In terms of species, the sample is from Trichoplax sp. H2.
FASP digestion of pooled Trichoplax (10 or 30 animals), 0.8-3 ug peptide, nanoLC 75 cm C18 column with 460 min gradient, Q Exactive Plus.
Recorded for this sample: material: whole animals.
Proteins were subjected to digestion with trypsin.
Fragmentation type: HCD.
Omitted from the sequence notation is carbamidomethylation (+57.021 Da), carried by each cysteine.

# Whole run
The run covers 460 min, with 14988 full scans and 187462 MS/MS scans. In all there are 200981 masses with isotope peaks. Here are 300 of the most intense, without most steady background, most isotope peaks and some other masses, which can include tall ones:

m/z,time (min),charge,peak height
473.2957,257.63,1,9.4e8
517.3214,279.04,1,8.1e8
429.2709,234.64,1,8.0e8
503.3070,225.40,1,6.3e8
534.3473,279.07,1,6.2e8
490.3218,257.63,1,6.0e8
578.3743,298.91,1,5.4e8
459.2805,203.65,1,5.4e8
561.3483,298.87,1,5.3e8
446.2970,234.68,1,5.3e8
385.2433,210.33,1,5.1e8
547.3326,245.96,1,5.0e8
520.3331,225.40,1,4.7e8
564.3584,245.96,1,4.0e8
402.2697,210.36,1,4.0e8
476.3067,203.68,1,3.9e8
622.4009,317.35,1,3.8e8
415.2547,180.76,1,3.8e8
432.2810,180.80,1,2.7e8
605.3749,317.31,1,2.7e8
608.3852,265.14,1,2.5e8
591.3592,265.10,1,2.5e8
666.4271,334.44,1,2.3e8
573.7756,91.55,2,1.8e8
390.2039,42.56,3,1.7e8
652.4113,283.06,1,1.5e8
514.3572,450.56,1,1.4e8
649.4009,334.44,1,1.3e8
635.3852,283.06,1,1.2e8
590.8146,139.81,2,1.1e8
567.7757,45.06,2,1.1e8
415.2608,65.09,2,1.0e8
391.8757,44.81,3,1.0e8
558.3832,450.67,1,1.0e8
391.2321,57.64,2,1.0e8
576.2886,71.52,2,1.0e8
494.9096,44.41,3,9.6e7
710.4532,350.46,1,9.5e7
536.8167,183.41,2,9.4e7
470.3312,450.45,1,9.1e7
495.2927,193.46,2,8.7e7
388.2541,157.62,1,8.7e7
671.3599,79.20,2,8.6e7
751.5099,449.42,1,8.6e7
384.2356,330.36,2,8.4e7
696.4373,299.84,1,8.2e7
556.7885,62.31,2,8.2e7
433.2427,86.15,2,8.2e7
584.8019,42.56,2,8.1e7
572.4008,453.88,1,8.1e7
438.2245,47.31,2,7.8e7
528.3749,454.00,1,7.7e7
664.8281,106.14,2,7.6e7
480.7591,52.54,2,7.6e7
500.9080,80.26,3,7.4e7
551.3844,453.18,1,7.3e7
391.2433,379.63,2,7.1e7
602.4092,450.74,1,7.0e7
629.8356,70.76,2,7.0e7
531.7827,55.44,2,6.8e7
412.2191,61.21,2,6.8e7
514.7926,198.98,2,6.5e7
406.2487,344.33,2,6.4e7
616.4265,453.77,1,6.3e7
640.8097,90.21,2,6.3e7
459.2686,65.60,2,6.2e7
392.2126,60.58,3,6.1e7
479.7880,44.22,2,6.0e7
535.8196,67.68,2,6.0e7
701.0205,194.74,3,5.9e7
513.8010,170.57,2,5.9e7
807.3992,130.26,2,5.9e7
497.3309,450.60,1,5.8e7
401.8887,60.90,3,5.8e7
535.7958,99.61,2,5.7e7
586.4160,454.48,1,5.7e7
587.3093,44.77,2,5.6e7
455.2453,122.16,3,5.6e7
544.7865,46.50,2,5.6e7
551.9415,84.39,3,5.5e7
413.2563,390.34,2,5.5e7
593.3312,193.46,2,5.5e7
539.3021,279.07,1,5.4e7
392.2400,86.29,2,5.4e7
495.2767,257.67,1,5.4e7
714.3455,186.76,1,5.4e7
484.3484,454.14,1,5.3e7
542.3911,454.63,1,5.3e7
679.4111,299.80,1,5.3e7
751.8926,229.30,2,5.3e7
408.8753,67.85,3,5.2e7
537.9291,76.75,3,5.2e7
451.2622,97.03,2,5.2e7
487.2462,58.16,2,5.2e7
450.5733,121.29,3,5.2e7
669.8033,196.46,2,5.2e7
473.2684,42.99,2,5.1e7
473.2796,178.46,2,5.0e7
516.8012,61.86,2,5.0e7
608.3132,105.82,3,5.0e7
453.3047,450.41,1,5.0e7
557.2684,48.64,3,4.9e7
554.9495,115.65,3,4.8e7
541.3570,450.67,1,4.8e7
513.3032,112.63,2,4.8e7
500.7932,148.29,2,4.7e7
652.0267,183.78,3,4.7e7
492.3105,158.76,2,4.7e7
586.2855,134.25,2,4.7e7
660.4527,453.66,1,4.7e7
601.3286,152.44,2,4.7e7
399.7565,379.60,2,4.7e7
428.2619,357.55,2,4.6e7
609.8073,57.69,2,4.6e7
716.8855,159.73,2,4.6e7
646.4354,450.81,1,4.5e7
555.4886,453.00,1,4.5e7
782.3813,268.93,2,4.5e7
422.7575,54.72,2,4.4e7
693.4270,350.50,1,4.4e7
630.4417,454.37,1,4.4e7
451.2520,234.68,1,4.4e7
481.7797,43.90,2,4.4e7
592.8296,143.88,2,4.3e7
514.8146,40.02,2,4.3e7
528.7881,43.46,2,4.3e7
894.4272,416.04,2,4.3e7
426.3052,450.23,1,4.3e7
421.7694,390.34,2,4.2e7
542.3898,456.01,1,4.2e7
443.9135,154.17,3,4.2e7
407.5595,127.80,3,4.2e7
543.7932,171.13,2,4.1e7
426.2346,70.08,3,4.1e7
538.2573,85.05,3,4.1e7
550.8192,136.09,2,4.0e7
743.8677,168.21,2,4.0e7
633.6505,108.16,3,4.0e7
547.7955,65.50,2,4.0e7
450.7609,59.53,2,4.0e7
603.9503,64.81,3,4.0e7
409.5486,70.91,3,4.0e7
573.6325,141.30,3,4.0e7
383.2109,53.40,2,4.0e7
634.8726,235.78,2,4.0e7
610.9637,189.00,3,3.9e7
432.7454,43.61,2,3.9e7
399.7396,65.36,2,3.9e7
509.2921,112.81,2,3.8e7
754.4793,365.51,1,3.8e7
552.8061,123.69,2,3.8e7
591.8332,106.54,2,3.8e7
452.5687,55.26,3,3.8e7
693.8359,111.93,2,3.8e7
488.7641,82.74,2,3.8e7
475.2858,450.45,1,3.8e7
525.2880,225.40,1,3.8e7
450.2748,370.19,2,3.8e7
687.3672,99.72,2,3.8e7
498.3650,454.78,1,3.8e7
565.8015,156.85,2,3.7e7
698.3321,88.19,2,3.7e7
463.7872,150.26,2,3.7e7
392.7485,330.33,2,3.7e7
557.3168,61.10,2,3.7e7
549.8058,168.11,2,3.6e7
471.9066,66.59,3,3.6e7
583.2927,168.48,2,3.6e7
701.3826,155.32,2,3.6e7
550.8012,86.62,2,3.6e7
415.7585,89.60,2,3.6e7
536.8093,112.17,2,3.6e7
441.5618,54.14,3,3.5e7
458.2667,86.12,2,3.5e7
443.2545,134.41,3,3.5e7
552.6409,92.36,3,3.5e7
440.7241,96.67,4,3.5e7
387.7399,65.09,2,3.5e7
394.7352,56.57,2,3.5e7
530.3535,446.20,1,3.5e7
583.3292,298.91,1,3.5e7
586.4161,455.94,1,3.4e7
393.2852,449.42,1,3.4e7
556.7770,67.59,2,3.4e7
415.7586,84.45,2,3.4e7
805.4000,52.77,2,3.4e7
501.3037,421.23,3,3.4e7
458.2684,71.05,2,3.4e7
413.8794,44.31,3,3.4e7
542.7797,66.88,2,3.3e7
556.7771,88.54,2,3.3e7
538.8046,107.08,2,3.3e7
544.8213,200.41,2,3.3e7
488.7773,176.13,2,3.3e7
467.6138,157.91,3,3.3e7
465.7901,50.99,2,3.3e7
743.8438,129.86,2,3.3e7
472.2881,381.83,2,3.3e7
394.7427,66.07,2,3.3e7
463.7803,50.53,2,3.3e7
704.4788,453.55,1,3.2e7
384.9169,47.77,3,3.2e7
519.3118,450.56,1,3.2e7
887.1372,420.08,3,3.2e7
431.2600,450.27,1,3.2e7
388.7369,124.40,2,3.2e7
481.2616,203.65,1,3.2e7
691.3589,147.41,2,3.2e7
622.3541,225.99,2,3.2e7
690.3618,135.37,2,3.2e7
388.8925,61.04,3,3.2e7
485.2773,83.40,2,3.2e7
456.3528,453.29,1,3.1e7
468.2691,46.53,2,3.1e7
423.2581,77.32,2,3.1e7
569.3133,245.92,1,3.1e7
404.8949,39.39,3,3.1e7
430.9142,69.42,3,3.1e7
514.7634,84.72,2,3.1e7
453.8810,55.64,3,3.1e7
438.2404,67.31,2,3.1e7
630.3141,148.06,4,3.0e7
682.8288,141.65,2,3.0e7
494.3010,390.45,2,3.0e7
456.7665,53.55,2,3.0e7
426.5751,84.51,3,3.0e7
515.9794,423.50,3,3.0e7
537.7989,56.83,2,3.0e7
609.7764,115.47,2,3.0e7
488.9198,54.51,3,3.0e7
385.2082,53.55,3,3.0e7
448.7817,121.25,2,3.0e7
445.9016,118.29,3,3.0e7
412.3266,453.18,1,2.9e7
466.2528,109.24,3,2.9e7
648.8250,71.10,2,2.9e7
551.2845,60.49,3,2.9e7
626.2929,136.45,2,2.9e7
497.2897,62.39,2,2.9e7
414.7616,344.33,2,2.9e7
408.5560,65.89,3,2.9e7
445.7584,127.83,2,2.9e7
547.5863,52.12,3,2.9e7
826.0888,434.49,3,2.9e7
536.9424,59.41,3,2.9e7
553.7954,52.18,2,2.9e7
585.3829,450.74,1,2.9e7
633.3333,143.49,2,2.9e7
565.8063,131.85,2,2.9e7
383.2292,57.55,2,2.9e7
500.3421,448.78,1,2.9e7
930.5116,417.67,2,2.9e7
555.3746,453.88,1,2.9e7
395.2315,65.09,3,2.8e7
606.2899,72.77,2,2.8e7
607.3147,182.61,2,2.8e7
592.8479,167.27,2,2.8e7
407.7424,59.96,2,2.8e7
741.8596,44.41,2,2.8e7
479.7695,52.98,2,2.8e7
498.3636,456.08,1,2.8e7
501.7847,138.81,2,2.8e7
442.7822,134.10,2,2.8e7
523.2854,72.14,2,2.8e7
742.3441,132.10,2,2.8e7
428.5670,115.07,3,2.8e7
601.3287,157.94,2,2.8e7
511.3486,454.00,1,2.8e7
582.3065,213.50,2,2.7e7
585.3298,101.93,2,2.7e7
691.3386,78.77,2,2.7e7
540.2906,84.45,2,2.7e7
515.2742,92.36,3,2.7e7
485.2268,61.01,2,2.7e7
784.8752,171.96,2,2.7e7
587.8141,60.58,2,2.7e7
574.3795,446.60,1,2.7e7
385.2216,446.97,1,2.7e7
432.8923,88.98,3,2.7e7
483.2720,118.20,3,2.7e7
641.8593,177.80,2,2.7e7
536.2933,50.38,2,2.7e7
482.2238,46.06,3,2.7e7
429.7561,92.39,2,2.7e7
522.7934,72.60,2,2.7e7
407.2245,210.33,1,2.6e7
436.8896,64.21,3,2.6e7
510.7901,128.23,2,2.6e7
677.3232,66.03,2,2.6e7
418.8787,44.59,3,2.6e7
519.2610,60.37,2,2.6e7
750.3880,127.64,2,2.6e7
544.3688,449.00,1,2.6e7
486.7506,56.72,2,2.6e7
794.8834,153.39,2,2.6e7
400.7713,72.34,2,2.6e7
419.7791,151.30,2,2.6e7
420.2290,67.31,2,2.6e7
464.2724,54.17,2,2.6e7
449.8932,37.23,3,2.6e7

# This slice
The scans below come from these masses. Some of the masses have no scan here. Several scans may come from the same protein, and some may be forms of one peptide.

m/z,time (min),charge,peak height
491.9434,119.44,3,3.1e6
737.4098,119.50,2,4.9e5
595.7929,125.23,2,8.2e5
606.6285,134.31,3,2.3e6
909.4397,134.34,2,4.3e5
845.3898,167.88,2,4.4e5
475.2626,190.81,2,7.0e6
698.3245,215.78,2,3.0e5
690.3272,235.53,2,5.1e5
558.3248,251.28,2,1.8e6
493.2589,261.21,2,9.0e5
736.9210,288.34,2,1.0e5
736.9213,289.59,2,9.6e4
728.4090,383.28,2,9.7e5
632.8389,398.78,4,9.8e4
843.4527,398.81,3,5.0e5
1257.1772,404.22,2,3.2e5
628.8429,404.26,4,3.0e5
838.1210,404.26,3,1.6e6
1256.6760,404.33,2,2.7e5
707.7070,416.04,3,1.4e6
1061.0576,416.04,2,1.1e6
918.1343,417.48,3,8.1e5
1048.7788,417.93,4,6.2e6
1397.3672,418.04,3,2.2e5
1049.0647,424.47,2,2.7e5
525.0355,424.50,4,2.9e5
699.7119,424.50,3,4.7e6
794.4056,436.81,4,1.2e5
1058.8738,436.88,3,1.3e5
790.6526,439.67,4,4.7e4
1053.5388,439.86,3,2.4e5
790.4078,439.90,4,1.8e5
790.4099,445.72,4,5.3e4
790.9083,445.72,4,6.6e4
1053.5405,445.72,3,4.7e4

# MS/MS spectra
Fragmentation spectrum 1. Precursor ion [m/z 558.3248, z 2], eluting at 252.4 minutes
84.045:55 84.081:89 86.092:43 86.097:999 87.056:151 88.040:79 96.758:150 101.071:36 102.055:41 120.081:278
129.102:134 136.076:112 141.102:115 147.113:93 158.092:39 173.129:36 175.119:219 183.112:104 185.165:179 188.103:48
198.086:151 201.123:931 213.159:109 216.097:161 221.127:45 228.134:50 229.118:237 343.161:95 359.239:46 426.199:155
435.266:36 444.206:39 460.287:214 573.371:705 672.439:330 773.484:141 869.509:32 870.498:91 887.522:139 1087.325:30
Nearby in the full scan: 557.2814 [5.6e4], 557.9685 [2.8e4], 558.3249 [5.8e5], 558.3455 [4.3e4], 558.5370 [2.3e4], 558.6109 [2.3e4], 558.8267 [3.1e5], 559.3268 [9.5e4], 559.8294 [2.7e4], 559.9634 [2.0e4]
Marked peaks:
mz,ion
86.097,L/I immonium
201.123,a2
573.371,y5
672.439,y6
229.118,b2
175.119,y1
460.287,y4
185.165,internal VL-CO
216.097,internal NT
426.199,b4-H2O
198.086,internal NT-H2O
87.056,N immonium
773.484,y7
887.522,y8
213.159,internal VL
343.161,b3
870.498,y8-NH3
88.040,a1
228.134,internal LN
188.103,internal NT-CO
359.239,y3
158.092,y1-NH3
444.206,b4
435.266,y8-H2O++
Match: DLNTVLTAIR (confident, 99%)

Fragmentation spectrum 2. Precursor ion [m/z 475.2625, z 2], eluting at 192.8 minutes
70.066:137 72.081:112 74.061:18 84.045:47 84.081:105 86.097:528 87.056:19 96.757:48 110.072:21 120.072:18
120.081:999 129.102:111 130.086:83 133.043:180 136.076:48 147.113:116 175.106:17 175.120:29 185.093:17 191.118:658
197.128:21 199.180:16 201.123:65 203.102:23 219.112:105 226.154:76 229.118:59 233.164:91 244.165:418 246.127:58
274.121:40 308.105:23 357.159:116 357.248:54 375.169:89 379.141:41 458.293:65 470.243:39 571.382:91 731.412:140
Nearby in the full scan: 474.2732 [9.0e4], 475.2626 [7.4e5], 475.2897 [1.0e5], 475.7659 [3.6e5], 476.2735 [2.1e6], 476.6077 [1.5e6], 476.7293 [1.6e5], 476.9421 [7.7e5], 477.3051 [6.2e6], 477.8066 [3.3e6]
Marked peaks:
mz,ion
120.081,F immonium
191.118,a2
86.097,L/I immonium
244.165,y2
133.043,C(cam) immonium
731.412,y6
70.066,P immonium
147.113,y1
357.159,internal CLT-H2O
129.102,y1-H2O
84.081,K-NH3 immonium
219.112,b2
571.382,y5
375.169,internal CLT
130.086,y1-NH3
226.154,y2-H2O
458.293,y4
246.127,internal CL-CO
357.248,y3
379.141,b3
274.121,internal CL
308.105,internal FC
74.061,T immonium
Match: AFCLTLPK (confident, 99%)

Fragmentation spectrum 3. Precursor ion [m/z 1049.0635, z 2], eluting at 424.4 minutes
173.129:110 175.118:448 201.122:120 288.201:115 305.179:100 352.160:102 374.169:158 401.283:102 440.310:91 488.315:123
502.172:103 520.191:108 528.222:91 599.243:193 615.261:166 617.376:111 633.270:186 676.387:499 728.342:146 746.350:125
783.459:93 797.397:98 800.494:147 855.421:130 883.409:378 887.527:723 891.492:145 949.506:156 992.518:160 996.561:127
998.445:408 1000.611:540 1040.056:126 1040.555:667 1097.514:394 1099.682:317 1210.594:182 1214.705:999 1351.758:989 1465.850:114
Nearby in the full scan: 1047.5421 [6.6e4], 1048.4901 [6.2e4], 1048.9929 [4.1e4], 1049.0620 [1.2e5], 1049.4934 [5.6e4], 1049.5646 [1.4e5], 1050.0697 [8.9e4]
Marked peaks:
mz,ion
1214.705,y11
1351.758,y12
887.527,y8
1040.555,p-NH3++
1000.611,y9
676.387,y12++
175.118,y1
998.445,b9
1097.514,b10
883.409,b8
1099.682,y10
633.270,b6
1210.594,b11
615.261,b6-H2O
992.518,y18++
800.494,y7
728.342,b7-H2O
891.492,y16++
855.421,a8
1040.056,p-H2O++
746.350,b7
488.315,y4
201.122,b2
288.201,y2
173.129,a2
401.283,y3
352.160,internal HDV
783.459,y14++
Match: ISDTDTLHDVISALQSILR (confident, 99%)

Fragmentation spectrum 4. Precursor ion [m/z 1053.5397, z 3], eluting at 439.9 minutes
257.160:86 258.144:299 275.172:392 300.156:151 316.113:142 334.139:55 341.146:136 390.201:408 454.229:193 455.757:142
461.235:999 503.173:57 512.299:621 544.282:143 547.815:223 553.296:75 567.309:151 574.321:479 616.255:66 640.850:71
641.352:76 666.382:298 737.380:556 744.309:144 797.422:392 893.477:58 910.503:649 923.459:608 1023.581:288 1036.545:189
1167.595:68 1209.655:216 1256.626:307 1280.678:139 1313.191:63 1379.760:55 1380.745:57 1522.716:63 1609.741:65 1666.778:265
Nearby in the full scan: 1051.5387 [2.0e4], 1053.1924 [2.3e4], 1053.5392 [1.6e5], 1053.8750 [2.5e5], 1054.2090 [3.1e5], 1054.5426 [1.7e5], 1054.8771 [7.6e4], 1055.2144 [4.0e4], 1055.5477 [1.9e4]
Marked peaks:
mz,ion
461.235,y4
910.503,b8
923.459,y7
737.380,y6
574.321,y5
390.201,y3
275.172,y2
797.422,b7
258.144,y2-NH3
666.382,b6
1023.581,b9
1666.778,y14
1209.655,b11
454.229,b4
1036.545,y8
300.156,internal IAD
567.309,b5
1280.678,b12
341.146,internal PNE
257.160,y2-H2O
553.296,internal PNELV
1609.741,y13
1522.716,y12
893.477,b8-NH3
1379.760,b13
Match: LPNELVMLIADAVLGSDDQQIWYIADQK (confident, 99%)

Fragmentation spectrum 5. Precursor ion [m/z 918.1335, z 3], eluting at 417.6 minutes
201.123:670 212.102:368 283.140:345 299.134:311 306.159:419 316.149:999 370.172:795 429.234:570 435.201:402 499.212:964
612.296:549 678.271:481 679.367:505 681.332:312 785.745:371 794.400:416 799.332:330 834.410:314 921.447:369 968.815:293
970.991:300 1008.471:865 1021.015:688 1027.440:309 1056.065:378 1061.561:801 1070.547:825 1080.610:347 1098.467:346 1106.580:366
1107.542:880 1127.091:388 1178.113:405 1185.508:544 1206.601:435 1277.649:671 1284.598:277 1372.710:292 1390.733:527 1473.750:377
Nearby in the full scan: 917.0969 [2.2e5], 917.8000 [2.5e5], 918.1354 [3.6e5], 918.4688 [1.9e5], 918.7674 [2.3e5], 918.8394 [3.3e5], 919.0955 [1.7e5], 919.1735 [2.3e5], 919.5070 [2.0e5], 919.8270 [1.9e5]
Marked peaks:
mz,ion
316.149,y5-H2O++
499.212,b5
1107.542,y10
1008.471,y9
1070.547,y20++
370.172,b4
1021.015,y19++
1277.649,y12
201.123,internal VT
612.296,b6
1390.733,y13
1206.601,y11
306.159,y2
794.400,b8-H2O
435.201,y3
1127.091,y21++
921.447,y8
212.102,internal PN
283.140,internal PNA
834.410,y7
299.134,b3
1372.710,y13-H2O
Match: SPNAEIVTEASYVLAVVSSGKVDEMR isolated at M+1 (confident, 99%)

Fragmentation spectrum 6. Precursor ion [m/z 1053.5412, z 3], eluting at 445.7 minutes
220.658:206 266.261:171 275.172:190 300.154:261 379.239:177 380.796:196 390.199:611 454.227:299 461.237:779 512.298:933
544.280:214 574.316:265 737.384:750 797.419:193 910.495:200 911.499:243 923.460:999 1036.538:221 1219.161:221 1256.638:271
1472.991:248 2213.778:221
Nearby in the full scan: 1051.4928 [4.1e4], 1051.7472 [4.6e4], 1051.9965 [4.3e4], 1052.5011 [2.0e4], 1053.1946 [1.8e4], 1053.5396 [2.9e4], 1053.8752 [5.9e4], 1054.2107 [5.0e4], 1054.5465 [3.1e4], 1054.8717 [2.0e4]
The same precursor as scan 4, but 6 min later. Recurring here: that scan's b8, y2, y3, y4, y5, y6, y7 and y8.
Marked peaks:
mz,ion
923.460,y7
461.237,y4
737.384,y6
390.199,y3
454.227,b4
574.316,y5
300.154,internal IAD
1036.538,y8
910.495,b8
797.419,b7
275.172,y2
Match: LPNELVMLIADAVLGSDDQQIWYIADQK (fairly confident, 90%)

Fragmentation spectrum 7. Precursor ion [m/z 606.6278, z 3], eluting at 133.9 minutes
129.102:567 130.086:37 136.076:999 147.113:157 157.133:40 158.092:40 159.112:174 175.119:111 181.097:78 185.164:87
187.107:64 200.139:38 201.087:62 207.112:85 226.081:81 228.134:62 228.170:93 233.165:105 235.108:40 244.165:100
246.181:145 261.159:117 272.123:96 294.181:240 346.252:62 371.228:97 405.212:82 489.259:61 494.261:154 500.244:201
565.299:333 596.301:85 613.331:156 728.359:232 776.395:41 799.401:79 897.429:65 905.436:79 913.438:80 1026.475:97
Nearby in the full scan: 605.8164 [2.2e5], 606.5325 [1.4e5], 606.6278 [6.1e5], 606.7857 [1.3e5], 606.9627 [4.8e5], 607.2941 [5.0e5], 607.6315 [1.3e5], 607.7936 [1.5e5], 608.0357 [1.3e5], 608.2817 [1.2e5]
Marked peaks:
mz,ion
136.076,Y immonium
129.102,y1-H2O
565.299,y5
294.181,y2
728.359,y6
147.113,y1
613.331,b5
494.261,y4
371.228,b3
272.123,internal AAE
207.112,internal AY-CO
596.301,b5-NH3
405.212,y3-H2O
913.438,y8
799.401,y7
905.436,b7
201.087,internal AE
776.395,b6
235.108,internal AY
130.086,y1-NH3
Match: KLENQYENAYAAEFK (confident, 99%)

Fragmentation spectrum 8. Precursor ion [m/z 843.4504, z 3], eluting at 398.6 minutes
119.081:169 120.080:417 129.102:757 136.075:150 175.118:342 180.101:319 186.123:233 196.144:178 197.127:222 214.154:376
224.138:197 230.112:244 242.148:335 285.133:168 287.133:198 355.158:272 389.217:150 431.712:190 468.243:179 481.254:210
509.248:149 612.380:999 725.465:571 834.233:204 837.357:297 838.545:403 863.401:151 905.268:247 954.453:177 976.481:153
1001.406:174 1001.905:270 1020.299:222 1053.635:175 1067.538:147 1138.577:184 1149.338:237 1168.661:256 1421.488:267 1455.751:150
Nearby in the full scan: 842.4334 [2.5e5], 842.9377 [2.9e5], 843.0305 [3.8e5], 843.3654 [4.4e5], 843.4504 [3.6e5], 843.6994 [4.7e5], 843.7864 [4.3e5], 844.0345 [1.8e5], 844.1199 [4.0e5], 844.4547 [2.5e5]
Marked peaks:
mz,ion
612.380,y5
725.465,y6
838.545,y7
175.118,y1
1168.661,y10
197.127,b2-CH4SO
287.133,internal QSA
1053.635,y9
Match: LM(+15.99)SDKEQIQSAIDSQILPNLIR (fairly confident, 90%)

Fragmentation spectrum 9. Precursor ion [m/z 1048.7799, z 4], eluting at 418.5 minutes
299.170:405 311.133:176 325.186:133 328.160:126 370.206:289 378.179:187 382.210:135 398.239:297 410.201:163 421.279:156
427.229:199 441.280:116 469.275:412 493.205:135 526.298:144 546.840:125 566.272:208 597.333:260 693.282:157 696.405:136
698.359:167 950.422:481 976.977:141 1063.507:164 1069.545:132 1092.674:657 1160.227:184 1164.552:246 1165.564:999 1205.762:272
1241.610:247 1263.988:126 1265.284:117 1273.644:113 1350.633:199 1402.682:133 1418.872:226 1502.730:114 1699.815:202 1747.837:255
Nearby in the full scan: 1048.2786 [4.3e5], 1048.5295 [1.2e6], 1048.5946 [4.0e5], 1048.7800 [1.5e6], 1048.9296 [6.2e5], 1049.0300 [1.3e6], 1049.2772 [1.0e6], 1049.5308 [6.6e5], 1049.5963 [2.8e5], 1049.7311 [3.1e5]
Marked peaks:
mz,ion
1165.564,y31+++
950.422,y9
469.275,b5
299.170,internal VQA
398.239,b4
597.333,b7
1747.837,y31++
1164.552,y11
1350.633,y12
378.179,y3
1063.507,y10
693.282,y6
421.279,internal PPLI
526.298,b6
696.405,b8
493.205,y4
325.186,internal GAVP
328.160,internal QAGA
441.280,a5
Match: AVVQAGAVPPLIALLSHDDDDVKQNCLWTIGSIAEDCAK isolated at M+2 (fairly confident, 85%)

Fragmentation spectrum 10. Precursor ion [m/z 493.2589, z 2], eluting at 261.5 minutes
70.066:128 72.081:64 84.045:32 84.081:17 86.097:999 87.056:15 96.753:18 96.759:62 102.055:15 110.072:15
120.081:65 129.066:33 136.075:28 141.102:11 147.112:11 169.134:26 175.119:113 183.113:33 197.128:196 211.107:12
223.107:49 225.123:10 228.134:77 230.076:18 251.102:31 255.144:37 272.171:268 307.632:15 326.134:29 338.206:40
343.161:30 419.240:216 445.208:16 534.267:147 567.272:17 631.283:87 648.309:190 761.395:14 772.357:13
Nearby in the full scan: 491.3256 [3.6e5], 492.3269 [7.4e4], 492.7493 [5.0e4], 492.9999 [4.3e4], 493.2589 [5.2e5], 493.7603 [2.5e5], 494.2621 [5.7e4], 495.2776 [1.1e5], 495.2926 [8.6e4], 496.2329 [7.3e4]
Marked peaks:
mz,ion
86.097,L/I immonium
272.171,y2
419.240,y3
197.128,a2
648.309,y5
534.267,y4
70.066,P immonium
175.119,y1
631.283,y5-NH3
228.134,internal LN
120.081,F immonium
338.206,b3
255.144,y2-NH3
84.045,a1
343.161,internal LND
230.076,internal ND
567.272,b5
87.056,N immonium
761.395,y6
225.123,b2
Match: (-17.03)-QILNDFPR (confident, 99%)

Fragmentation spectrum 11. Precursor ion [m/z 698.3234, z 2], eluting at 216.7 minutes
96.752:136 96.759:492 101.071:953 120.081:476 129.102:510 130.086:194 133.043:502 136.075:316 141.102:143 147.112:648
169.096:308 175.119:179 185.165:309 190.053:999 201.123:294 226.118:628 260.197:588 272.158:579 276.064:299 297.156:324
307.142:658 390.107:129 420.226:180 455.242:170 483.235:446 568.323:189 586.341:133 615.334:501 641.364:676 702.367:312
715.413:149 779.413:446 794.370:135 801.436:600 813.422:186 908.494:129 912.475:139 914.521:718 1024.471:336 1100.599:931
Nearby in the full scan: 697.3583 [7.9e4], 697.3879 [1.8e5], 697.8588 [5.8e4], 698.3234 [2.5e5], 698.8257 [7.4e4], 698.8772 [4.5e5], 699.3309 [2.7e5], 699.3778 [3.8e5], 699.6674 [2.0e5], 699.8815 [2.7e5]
Marked peaks:
mz,ion
307.142,y2
147.112,y1
129.102,y1-H2O
133.043,a1
779.413,y6
276.064,b2
130.086,y1-NH3
420.226,y3
715.413,y6-CH4SO
390.107,b3
Match: CDNNILM(+15.99)VLCK (confident, 99%)
Apparently also in the isolation window: APQWIVSPEEIK (2+), giving b2 169.096, y2 260.197, b3 297.156, b4 483.235, y5 615.334, y6 702.367, y7 801.436, y8 914.521, y9 1100.599

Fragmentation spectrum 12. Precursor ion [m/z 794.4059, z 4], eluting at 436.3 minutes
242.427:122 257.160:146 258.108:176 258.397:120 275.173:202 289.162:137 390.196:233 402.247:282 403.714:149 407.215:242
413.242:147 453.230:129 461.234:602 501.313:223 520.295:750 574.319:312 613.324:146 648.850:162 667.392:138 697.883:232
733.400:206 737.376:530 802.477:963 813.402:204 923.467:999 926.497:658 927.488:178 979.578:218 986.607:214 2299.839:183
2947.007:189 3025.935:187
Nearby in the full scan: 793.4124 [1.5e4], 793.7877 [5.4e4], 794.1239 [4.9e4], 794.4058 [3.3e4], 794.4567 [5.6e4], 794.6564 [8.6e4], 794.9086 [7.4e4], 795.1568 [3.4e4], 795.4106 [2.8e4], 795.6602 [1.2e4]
Compared with scan 6, this peptide measures about 15.99 Da heavier. Recurring here: scan 6's y2, y3, y4, y5, y6 and y7. Moved by the same mass: scan 6's b7 to 813.402, b8 to 926.497.
Marked peaks:
mz,ion
923.467,y7
926.497,b8
461.234,y4
737.376,y6
574.319,y5
390.196,y3
813.402,b7
275.173,y2
258.108,internal ADA
257.160,y2-H2O
453.230,y7-H2O++
Match: LPNELVM(+15.99)LIADAVLGSDDQQIWYIADQK (fairly confident, 90%)
Apparently also in the isolation window: KPLVIIAEDIDGEALSTLVLNR (3+), giving y2 289.162, y3 402.247, y4 501.313, y7 802.477, b9 979.578

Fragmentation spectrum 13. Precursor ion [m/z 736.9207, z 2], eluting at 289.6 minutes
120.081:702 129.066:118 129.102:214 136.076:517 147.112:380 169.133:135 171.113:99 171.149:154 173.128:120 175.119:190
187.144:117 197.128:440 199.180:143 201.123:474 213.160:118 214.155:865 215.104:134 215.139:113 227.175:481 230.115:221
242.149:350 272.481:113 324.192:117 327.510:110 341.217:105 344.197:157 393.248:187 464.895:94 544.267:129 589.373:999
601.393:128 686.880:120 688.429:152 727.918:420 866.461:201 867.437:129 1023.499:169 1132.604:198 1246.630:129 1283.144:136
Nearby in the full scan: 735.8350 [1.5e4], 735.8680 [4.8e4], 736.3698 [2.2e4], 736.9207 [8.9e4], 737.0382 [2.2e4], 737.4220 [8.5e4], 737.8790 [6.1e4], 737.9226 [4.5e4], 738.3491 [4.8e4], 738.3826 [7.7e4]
Marked peaks:
mz,ion
589.373,y5
214.155,a2
120.081,F immonium
197.128,internal VP
727.918,p-H2O++
147.112,y1
242.149,b2
129.102,y1-H2O
866.461,b8-H2O
393.248,y3
344.197,internal PVF
169.133,internal VP-CO
867.437,b8-NH3
213.160,internal IV
324.192,b3-NH3
341.217,b3
Match: QIVDSELVPVFVK (confident, 99%)

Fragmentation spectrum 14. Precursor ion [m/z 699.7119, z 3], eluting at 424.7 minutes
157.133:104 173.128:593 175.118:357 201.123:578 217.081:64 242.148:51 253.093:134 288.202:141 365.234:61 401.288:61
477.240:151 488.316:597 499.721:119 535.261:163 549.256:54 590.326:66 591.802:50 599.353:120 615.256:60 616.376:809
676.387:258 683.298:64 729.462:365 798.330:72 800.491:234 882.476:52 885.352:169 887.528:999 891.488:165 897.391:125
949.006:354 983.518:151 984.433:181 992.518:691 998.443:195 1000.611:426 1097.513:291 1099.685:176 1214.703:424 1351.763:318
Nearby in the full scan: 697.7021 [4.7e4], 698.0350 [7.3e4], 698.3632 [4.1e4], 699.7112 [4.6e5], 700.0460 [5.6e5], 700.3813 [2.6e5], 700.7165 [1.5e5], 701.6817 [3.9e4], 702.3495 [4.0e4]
The same neutral mass as scan 3, in a different charge state and at about the same time. Recurring here: that scan's y8, y9, y10, y11, y12, y12++, y16++ and y18++.
Marked peaks:
mz,ion
887.528,y8
616.376,y5
992.518,y18++
488.316,y4
173.128,a2
201.123,b2
1000.611,y9
1214.703,y11
729.462,y6
175.118,y1
949.006,y17++
1351.763,y12
1097.513,b10
676.387,y12++
800.491,y7
998.443,b9
1099.685,y10
891.488,y16++
983.518,y18-H2O++
288.202,y2
253.093,internal HD
599.353,y5-NH3
499.721,b9++
217.081,internal DT
365.234,y6++
401.288,y3
615.256,b6-H2O
549.256,b10++
882.476,y16-H2O++
242.148,internal LQ
Match: ISDTDTLHDVISALQSILR (confident, 99%)

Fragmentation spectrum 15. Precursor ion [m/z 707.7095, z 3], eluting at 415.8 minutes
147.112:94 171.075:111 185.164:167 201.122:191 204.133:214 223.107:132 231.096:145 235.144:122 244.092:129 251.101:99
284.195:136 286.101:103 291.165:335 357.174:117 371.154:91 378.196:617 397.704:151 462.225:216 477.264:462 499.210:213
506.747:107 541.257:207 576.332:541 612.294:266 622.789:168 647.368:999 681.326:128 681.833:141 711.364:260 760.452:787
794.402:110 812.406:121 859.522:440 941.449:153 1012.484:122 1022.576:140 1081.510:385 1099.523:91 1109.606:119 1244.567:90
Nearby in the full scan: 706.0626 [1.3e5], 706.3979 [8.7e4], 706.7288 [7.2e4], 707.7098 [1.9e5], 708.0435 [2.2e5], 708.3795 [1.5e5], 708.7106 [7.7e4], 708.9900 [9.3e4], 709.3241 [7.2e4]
Marked peaks:
mz,ion
647.368,y7
760.452,y8
378.196,y4
576.332,y6
477.264,y5
859.522,y9
1081.510,b11-H2O
291.165,y3
612.294,b6
711.364,b7
204.133,y2
499.210,b5
201.122,internal VT
941.449,b9
231.096,internal TE
1022.576,y10
284.195,internal VLA
223.107,internal SY-CO
1012.484,b10
812.406,b8
1109.606,y11
794.402,b8-H2O
251.101,internal SY
147.112,y1
1099.523,b11
1244.567,b12-H2O
Match: SPNAEIVTEASYVLAVVSSGK (confident, 98%)

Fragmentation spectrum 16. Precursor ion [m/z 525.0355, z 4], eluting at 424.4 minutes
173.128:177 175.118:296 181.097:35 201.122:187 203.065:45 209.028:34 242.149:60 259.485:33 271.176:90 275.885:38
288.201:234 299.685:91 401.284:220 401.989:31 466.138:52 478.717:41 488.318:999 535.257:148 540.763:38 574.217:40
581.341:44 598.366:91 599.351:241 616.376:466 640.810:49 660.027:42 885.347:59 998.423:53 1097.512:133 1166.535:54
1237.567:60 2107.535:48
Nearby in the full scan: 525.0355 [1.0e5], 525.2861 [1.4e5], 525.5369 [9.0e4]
The same neutral mass as scan 3, at another charge and at about the same time. The peaks in common include that scan's b2, b9, b10, y1, y2, y3 and y4.
Marked peaks:
mz,ion
488.318,y4
616.376,y5
175.118,y1
599.351,y5-NH3
288.201,y2
401.284,y3
201.122,b2
173.128,a2
1097.512,b10
299.685,y5-H2O++
598.366,y5-H2O
271.176,y2-NH3
242.149,internal LQ
998.423,b9
203.065,internal SD
Match: ISDTDTLHDVISALQSILR (fairly confident, 90%)

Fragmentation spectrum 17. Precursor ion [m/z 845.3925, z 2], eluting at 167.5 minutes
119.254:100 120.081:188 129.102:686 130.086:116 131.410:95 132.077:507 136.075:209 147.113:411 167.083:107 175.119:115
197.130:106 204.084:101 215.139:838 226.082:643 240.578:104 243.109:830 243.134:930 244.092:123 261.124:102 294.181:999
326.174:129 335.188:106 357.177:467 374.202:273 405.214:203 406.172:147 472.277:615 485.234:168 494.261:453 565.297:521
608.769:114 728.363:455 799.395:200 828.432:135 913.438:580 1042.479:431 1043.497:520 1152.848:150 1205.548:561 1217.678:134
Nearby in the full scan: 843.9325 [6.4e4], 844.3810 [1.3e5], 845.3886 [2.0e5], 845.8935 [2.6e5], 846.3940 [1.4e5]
Relative to scan 7, the neutral mass is about 128.09 Da lighter. The peaks in common include that scan's y1, y2, y4, y5, y6, y7 and y8. Moved by the same mass: scan 7's b3 to 243.134 (b2 here), b5 to 485.234 (b4 here).
Marked peaks:
mz,ion
294.181,y2
243.134,b2
215.139,a2
243.109,internal NQ
129.102,y1-H2O
226.082,internal EN-H2O
913.438,y8
1205.548,y10
565.297,y5
357.177,b3
728.363,y6
494.261,y4
1042.479,y9
147.113,y1
136.075,Y immonium
405.214,y3-H2O
799.395,y7
120.081,F immonium
485.234,b4
406.172,internal NQY
244.092,internal EN
130.086,y1-NH3
Match: LENQYENAYAAEFK (confident, 99%)

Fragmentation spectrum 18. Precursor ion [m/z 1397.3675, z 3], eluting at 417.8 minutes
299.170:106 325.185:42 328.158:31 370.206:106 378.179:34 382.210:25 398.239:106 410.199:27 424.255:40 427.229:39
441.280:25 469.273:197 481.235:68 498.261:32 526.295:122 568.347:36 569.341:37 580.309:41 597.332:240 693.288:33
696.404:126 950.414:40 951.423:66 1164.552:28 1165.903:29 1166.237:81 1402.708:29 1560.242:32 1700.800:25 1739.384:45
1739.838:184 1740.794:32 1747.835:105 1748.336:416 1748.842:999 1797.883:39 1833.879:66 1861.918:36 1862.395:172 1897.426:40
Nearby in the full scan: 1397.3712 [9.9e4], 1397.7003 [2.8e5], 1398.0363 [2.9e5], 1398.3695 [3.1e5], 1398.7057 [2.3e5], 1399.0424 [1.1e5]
Marked peaks:
mz,ion
1748.842,y31++ M+2
1748.336,y31++ M+1
597.332,b7
469.273,b5
696.404,b8
526.295,b6
398.239,b4
299.170,internal VQA
1747.835,y31++
325.185,internal GAVP
580.309,b7-NH3
950.414,y9
569.341,a7
378.179,y3
693.288,y6
328.158,internal QAGA
1164.552,y11
441.280,a5
Match: AVVQAGAVPPLIALLSHDDDDVKQNCLWTIGSIAEDCAK (tentative, 60%)

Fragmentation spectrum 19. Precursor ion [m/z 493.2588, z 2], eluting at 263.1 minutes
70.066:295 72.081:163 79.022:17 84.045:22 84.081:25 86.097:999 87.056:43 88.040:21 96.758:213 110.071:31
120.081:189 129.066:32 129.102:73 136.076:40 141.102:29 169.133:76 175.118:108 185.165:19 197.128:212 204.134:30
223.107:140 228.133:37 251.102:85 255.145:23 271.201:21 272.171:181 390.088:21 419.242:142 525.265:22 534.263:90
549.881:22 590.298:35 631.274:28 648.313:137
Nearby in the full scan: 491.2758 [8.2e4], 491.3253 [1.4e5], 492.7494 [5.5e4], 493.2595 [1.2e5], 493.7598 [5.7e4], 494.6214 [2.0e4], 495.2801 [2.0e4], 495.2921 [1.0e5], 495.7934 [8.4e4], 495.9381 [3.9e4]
The same precursor as scan 10, but 2 min later. The peaks in common include that scan's y1, y2, y3, y4 and y5.
Marked peaks:
mz,ion
86.097,L/I immonium
70.066,P immonium
197.128,a2
120.081,F immonium
272.171,y2
419.242,y3
648.313,y5
175.118,y1
534.263,y4
87.056,N immonium
228.133,internal LN
631.274,y5-NH3
255.145,y2-NH3
84.045,a1
88.040,D immonium
Match: (-17.03)-QILNDFPR (confident, 99%)

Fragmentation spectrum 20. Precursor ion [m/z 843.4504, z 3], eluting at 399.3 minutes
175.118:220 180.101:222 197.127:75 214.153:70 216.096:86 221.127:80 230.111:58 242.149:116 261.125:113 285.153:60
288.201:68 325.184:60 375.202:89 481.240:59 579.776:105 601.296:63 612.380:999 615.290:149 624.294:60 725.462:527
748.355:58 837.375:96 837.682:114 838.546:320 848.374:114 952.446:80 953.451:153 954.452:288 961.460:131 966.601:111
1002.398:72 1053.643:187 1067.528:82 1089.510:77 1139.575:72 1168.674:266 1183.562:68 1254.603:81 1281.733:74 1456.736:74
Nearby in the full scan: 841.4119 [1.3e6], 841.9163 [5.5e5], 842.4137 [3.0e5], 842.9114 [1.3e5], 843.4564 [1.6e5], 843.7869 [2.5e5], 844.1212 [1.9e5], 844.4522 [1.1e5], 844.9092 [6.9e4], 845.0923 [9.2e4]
The same precursor as scan 8. Recurring here: scan 8's y1, y5, y6, y7, y9 and y10.
Marked peaks:
mz,ion
612.380,y5
725.462,y6
838.546,y7
1168.674,y10
175.118,y1
1053.643,y9
615.290,b11-H2O++
961.460,b8
242.149,internal QI
848.374,b7
261.125,b2
966.601,y8
579.776,b10-H2O++
837.375,b15-NH3++
216.096,internal QS
1089.510,b9
197.127,b2-CH4SO
1281.733,y11
214.153,internal QI-CO
288.201,y2
624.294,b11++
325.184,internal LPN
481.240,b8++
Match: LM(+15.99)SDKEQIQSAIDSQILPNLIR (confident, 99%)

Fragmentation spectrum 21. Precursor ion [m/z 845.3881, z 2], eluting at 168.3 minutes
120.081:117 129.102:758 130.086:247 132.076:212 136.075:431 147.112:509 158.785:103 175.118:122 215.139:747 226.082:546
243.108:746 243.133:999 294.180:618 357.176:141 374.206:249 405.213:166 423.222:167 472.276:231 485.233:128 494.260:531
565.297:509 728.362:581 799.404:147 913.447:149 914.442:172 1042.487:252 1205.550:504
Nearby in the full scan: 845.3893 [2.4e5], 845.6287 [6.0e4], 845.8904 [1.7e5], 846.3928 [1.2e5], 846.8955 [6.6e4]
The same precursor as scan 17. Shared peaks include that scan's y2, y4, y5, y6, y7, y8, y9 and y10.
Marked peaks:
mz,ion
243.133,b2
129.102,y1-H2O
215.139,a2
243.108,internal NQ
294.180,y2
728.362,y6
494.260,y4
565.297,y5
147.112,y1
1205.550,y10
136.075,Y immonium
1042.487,y9
130.086,y1-NH3
423.222,y3
405.213,y3-H2O
913.447,y8
799.404,y7
357.176,b3
485.233,b4
120.081,F immonium
Match: LENQYENAYAAEFK (confident, 99%)

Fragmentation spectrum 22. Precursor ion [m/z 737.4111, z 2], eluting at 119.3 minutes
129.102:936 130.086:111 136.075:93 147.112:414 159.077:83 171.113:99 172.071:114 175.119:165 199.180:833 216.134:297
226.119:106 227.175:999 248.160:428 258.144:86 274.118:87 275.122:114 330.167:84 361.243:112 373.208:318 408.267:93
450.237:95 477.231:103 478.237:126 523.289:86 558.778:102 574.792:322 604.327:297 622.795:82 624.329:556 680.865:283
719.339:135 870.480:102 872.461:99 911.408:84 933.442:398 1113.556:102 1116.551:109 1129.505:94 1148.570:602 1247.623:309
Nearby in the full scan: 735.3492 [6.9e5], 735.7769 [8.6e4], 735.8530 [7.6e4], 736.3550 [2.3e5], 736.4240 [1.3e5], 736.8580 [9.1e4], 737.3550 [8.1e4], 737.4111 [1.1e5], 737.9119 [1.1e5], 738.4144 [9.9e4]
Marked peaks:
mz,ion
227.175,b2
129.102,y1-H2O
199.180,a2
1148.570,y10
624.329,y11++
248.160,y2
147.112,y1
933.442,y8
574.792,y10++
216.134,internal SK
604.327,y5
680.865,y12++
361.243,y3
130.086,y1-NH3
870.480,b8
330.167,internal DIT
Match: LLVSKDVDQDITK (confident, 99%)

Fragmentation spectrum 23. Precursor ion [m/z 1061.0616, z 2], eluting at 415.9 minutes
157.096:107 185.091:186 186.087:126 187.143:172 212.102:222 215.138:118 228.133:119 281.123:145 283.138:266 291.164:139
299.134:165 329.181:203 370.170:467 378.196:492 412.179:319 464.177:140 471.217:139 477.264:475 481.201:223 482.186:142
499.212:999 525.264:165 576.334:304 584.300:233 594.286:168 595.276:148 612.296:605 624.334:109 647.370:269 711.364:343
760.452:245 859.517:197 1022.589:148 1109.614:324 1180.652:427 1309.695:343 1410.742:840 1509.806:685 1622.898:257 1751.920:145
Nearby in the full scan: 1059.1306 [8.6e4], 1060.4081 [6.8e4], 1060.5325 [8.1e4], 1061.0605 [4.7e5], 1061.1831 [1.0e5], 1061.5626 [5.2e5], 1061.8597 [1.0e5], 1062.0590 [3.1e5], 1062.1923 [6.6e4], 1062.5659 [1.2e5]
The same neutral mass as scan 15, in a different charge state and at about the same time. Shared peaks include that scan's y4, y5, y6, y7, y8, y9, y10 and y11.
Marked peaks:
mz,ion
499.212,b5
1410.742,y14
1509.806,y15
612.296,b6
378.196,y4
477.264,y5
370.170,b4
1180.652,y12
1309.695,y13
711.364,b7
1109.614,y11
412.179,internal PNAE
576.334,y6
647.370,y7
283.138,internal PNA
1622.898,y16
760.452,y8
584.300,a6
481.201,b5-H2O
212.102,internal PN
859.517,y9
185.091,b2
594.286,b6-H2O
299.134,b3
525.264,internal PNAEI
1022.589,y10
281.123,b3-H2O
1751.920,y17
482.186,b5-NH3
291.164,y3
471.217,a5
186.087,internal NA
624.334,internal PNAEIV
157.096,a2
Match: SPNAEIVTEASYVLAVVSSGK (confident, 99%)

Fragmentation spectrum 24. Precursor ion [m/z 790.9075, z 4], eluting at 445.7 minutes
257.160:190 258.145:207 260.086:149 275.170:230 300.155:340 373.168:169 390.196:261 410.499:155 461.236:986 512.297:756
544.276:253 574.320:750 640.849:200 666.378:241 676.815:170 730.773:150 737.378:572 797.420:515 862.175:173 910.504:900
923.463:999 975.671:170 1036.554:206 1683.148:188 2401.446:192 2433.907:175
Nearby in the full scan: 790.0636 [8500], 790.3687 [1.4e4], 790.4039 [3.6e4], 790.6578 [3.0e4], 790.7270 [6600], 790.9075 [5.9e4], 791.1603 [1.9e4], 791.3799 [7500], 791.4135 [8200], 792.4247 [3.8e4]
Marked peaks:
mz,ion
923.463,y7
461.236,y4
910.504,b8
574.320,y5
737.378,y6
797.420,b7
300.155,internal IAD
390.196,y3
666.378,b6
275.170,y2
258.145,y2-NH3
1036.554,y8
257.160,y2-H2O
373.168,y3-NH3
260.086,internal GSD
Match: LPNELVMLIADAVLGSDDQQIWYIADQK isolated at M+2 (fairly confident, 85%)

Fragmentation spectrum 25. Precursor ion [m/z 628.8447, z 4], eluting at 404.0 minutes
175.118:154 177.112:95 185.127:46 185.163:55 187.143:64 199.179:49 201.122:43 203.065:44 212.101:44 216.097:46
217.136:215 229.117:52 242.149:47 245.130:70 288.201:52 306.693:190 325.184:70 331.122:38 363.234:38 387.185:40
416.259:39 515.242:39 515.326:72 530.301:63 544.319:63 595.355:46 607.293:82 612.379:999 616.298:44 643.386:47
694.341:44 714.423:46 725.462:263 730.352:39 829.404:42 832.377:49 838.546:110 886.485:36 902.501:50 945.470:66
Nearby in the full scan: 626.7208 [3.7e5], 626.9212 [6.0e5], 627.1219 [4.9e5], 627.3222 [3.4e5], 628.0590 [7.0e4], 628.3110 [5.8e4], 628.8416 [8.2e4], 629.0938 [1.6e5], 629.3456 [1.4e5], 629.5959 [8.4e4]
Against scan 8, the neutral mass is about 15.98 Da lighter. Recurring here: that scan's y1, y5, y6 and y7.
Marked peaks:
mz,ion
612.379,y5
725.462,y6
217.136,a2
306.693,y5++
175.118,y1
838.546,y7
607.293,b11-H2O++
515.326,y4
325.184,internal LPN
245.130,b2
945.470,b8
288.201,y2
229.117,internal ID
832.377,b7
242.149,internal QI
185.127,internal AI
216.097,internal QS
595.355,y5-NH3
212.101,internal PN
616.298,b11++
203.065,internal SD
201.122,internal ID-CO
387.185,internal SAID
730.352,b13++
331.122,internal DSQ
363.234,y6++
Match: LMSDKEQIQSAIDSQILPNLIR (fairly confident, 90%)

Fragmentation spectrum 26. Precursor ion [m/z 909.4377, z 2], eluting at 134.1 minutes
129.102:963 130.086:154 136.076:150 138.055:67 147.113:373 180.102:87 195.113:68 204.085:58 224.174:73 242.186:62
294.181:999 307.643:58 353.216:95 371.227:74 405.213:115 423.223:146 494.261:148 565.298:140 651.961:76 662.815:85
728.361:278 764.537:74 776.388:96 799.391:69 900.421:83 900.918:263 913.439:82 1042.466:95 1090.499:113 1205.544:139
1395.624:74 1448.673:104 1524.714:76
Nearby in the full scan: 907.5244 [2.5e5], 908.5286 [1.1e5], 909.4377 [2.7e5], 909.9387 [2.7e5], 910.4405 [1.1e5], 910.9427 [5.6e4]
The same neutral mass as scan 7, in a different charge state and at about the same time. Recurring here: scan 7's b6, y1, y2, y4, y5, y6, y7 and y8.
Marked peaks:
mz,ion
294.181,y2
129.102,y1-H2O
147.113,y1
728.361,y6
900.918,p-NH3++
130.086,y1-NH3
136.076,Y immonium
494.261,y4
423.223,y3
565.298,y5
1205.544,y10
405.213,y3-H2O
1090.499,b9
776.388,b6
353.216,b3-H2O
662.815,b11++
900.421,p-H2O++
913.439,y8
1524.714,b13
371.227,b3
224.174,b2-H2O
799.391,y7
242.186,b2
Match: KLENQYENAYAAEFK (confident, 99%)

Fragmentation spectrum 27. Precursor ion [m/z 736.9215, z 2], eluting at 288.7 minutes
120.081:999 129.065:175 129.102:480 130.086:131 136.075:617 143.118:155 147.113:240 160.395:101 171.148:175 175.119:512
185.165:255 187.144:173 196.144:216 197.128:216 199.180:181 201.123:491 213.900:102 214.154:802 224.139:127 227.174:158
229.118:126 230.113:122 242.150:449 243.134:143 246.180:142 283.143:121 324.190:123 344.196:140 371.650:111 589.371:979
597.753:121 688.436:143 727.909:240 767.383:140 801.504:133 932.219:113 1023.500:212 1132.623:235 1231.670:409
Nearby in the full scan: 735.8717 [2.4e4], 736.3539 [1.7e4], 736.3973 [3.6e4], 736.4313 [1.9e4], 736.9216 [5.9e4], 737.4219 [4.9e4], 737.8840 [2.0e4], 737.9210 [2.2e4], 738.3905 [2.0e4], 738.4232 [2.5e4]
Same precursor as scan 13. Shared peaks include scan 13's b2, y1 and y5.
Marked peaks:
mz,ion
120.081,F immonium
589.371,y5
214.154,a2
129.102,y1-H2O
242.150,b2
727.909,p-H2O++
147.113,y1
1132.623,y10
197.128,internal VP
688.436,y6
243.134,internal EL
246.180,y2
344.196,internal PVF
767.383,b7-H2O
130.086,y1-NH3
224.139,b2-H2O
324.190,b3-NH3
Match: QIVDSELVPVFVK (confident, 99%)

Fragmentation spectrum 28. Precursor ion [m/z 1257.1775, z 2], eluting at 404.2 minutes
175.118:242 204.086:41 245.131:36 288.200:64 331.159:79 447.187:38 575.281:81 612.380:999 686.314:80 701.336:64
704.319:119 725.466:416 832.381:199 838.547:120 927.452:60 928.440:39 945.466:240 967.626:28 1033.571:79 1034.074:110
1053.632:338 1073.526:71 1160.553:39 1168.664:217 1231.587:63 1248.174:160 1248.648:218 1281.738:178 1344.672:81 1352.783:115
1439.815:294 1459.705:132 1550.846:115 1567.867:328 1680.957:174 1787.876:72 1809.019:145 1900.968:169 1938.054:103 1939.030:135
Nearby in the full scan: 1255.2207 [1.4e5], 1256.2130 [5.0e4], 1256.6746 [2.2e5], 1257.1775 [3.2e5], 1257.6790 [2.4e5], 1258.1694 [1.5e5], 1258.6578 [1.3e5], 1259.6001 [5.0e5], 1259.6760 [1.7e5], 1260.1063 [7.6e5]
Marked peaks:
mz,ion
612.380,y5
725.466,y6
1053.632,y9
1567.867,y14
1439.815,y13
175.118,y1
945.466,b8
1168.664,y10
832.381,b7
1281.738,y11
1680.957,y15
1900.968,b17
1809.019,y16
1459.705,b13
838.547,y7
704.319,b6
1352.783,y12
1550.846,y14-NH3
1034.074,y18++ M+1
1938.054,y17
1344.672,b12
575.281,b5
686.314,b6-H2O
331.159,internal SDK
1033.571,y18++
1787.876,b16
1073.526,b9
288.200,y2
1231.587,b11
927.452,b8-H2O
928.440,b8-NH3
1160.553,b10
447.187,b4
245.131,b2
Match: LMSDKEQIQSAIDSQILPNLIR isolated at M+1 (confident, 99%)

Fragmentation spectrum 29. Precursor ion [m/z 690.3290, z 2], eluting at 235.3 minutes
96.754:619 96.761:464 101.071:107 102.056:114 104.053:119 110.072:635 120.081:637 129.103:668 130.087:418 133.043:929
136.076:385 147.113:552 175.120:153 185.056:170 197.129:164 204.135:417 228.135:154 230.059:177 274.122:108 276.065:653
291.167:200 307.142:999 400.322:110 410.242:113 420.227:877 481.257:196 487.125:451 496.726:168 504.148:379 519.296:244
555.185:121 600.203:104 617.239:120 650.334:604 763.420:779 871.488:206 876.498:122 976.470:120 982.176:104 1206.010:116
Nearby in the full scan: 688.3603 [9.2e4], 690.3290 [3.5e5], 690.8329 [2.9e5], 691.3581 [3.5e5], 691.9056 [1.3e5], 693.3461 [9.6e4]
Relative to scan 11, the neutral mass is about 15.99 Da lighter. Recurring here: scan 11's b2, y1, y2 and y3. Shifted by that mass: scan 11's y6 to 763.420.
Marked peaks:
mz,ion
307.142,y2
133.043,a1
420.227,y3
763.420,y6
129.103,y1-H2O
276.065,b2
650.334,y5
147.113,y1
487.125,b4-NH3
130.087,y1-NH3
504.148,b4
519.296,y4
228.135,internal NI
876.498,y7
617.239,b5
104.053,M immonium
274.122,internal LC
600.203,b5-NH3
Match: CDNNILMVLCK (confident, 99%)

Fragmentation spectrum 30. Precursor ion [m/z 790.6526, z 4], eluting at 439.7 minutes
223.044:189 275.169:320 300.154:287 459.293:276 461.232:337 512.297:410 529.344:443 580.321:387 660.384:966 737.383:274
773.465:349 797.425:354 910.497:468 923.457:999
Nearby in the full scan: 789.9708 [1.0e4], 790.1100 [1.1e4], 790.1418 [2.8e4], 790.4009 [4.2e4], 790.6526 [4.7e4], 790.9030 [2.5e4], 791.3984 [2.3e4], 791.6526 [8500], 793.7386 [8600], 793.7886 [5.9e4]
Marked peaks:
mz,ion
923.457,y7
910.497,b8
797.425,b7
461.232,y4
275.169,y2
300.154,internal IAD
737.383,y6
Match: LPNELVMLIADAVLGSDDQ(+0.98)QIWYIADQK (doubtful, 25%); or LPNELVMLIADAVLGSDDQQ(+0.98)IWYIADQK (doubtful, 25%); or LPNELVMLIADAVLGSDDQQIWYIADQK isolated at M+1 (doubtful, 5%)
The extra dalton could be deamidation or an isotope peak.

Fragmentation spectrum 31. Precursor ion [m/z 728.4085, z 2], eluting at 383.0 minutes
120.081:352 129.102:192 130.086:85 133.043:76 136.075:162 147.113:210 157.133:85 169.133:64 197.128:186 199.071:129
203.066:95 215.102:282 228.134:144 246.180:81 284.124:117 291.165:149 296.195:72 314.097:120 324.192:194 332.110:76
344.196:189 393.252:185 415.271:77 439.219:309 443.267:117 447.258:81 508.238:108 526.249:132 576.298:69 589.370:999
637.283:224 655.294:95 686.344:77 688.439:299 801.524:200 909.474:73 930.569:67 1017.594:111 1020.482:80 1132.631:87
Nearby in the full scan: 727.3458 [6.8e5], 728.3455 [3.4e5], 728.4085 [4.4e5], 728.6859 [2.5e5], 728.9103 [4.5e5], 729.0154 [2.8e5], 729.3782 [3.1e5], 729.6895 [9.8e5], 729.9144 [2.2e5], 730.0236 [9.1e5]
Relative to scan 13, this peptide measures about 17.02 Da lighter. The peaks in common include that scan's y1, y3 and y5. Shifted by that mass: scan 13's b3 to 324.192.
Marked peaks:
mz,ion
589.370,y5
120.081,F immonium
439.219,b4
688.439,y6
215.102,internal VD
637.283,b6-H2O
147.113,y1
801.524,y7
324.192,b3
129.102,y1-H2O
344.196,internal PVF
197.128,a2
393.252,y3
526.249,b5
314.097,internal DSE-H2O
443.267,internal VPVF
1017.594,y9
508.238,b5-H2O
655.294,b6
203.066,internal DS
1132.631,y10
130.086,y1-NH3
246.180,y2
332.110,internal DSE
296.195,a3
930.569,y8
Match: (-17.03)-QIVDSELVPVFVK (confident, 99%)
Apparently also in the isolation window: QGAQTSIFCAVDESLEGVSGK (3+), giving y3 291.165, y5 447.258, y6 576.298, b7 686.344, y10 1020.482

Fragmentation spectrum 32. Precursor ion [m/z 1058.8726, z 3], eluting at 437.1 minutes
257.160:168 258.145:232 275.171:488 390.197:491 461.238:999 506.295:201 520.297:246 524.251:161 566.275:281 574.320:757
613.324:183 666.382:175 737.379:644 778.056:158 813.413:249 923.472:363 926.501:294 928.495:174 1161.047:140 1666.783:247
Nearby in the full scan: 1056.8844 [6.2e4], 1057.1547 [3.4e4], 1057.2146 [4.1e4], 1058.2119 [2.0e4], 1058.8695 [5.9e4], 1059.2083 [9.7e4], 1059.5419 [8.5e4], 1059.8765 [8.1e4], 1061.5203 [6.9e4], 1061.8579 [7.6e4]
The same neutral mass as scan 12, at another charge. Recurring here: scan 12's b7, b8, y2, y3, y4, y5, y6 and y7.
Marked peaks:
mz,ion
461.238,y4
574.320,y5
737.379,y6
390.197,y3
275.171,y2
923.472,y7
926.501,b8
813.413,b7
1666.783,y14
258.145,y2-NH3
666.382,b6
257.160,y2-H2O
Match: LPNELVM(+15.99)LIADAVLGSDDQQIWYIADQK (fairly confident, 90%)

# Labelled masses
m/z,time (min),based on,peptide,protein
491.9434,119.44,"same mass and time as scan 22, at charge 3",LLVSKDVDQDITK,Importin subunit alpha (B3RXH6)
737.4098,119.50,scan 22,LLVSKDVDQDITK,Importin subunit alpha (B3RXH6)
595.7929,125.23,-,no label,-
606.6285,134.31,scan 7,KLENQYENAYAAEFK,Importin subunit alpha (B3RXH6)
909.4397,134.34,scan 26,KLENQYENAYAAEFK,Importin subunit alpha (B3RXH6)
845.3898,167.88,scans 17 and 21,LENQYENAYAAEFK,Importin subunit alpha (B3RXH6)
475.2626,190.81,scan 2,AFCLTLPK,Importin subunit alpha (B3RXH6)
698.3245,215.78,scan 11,CDNNILM(+15.99)VLCK,Importin subunit alpha (B3RXH6)
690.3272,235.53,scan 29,CDNNILMVLCK,Importin subunit alpha (B3RXH6)
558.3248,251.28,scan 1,DLNTVLTAIR,Importin subunit alpha (B3RXH6)
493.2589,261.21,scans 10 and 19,(-17.03)-QILNDFPR,Importin subunit alpha (B3RXH6)
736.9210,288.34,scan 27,QIVDSELVPVFVK,Importin subunit alpha (B3RXH6)
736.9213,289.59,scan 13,QIVDSELVPVFVK,Importin subunit alpha (B3RXH6)
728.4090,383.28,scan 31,(-17.03)-QIVDSELVPVFVK,Importin subunit alpha (B3RXH6)
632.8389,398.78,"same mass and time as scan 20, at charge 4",LM(+15.99)SDKEQIQSAIDSQILPNLIR,Importin subunit alpha (B3RXH6)
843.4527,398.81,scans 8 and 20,LM(+15.99)SDKEQIQSAIDSQILPNLIR,Importin subunit alpha (B3RXH6)
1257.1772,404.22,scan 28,LMSDKEQIQSAIDSQILPNLIR isolated at M+1,Importin subunit alpha (B3RXH6)
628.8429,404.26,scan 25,LMSDKEQIQSAIDSQILPNLIR,Importin subunit alpha (B3RXH6)
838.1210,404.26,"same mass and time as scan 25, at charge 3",LMSDKEQIQSAIDSQILPNLIR,Importin subunit alpha (B3RXH6)
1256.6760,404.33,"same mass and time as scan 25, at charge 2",LMSDKEQIQSAIDSQILPNLIR,Importin subunit alpha (B3RXH6)
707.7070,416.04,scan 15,SPNAEIVTEASYVLAVVSSGK,Importin subunit alpha (B3RXH6)
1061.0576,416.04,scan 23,SPNAEIVTEASYVLAVVSSGK,Importin subunit alpha (B3RXH6)
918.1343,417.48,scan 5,SPNAEIVTEASYVLAVVSSGKVDEMR isolated at M+1,Importin subunit alpha (B3RXH6)
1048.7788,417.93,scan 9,AVVQAGAVPPLIALLSHDDDDVKQNCLWTIGSIAEDCAK isolated at M+2,Importin subunit alpha (B3RXH6)
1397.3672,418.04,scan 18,AVVQAGAVPPLIALLSHDDDDVKQNCLWTIGSIAEDCAK (uncertain),"Importin subunit alpha (B3RXH6), if the peptide is right"
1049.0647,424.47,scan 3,ISDTDTLHDVISALQSILR,Importin subunit alpha (B3RXH6)
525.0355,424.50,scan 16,ISDTDTLHDVISALQSILR,Importin subunit alpha (B3RXH6)
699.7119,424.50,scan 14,ISDTDTLHDVISALQSILR,Importin subunit alpha (B3RXH6)
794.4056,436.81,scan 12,LPNELVM(+15.99)LIADAVLGSDDQQIWYIADQK,Importin subunit alpha (B3RXH6)
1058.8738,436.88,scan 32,LPNELVM(+15.99)LIADAVLGSDDQQIWYIADQK,Importin subunit alpha (B3RXH6)
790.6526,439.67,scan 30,LPNELVMLIADAVLGSDDQ(+0.98)QIWYIADQK (only a guess),"Importin subunit alpha (B3RXH6), if the peptide is right"
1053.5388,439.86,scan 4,LPNELVMLIADAVLGSDDQQIWYIADQK,Importin subunit alpha (B3RXH6)
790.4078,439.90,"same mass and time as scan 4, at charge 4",LPNELVMLIADAVLGSDDQQIWYIADQK,Importin subunit alpha (B3RXH6)
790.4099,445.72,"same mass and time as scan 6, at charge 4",LPNELVMLIADAVLGSDDQQIWYIADQK,Importin subunit alpha (B3RXH6)
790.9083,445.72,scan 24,LPNELVMLIADAVLGSDDQQIWYIADQK isolated at M+2,Importin subunit alpha (B3RXH6)
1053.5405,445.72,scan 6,LPNELVMLIADAVLGSDDQQIWYIADQK,Importin subunit alpha (B3RXH6)

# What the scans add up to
- Scans 1, 2, 3, 4, 5, 6, 7, 8, 9, 10, 11, 12, 13, 14, 15, 16, 17, 19, 20, 21, 22, 23, 24, 25, 26, 27, 28, 29, 31 and 32: 14 peptides of Importin subunit alpha (TRIADDRAFT_56212, B3RXH6, Trichoplax adhaerens). These scans cover residues 84-93, 111-123, 127-160, 166-178, 186-224, 345-355, 360-381, 391-418, 422-448 and 455-469 of its 533 residues. Scans 18 and 30 may belong here too.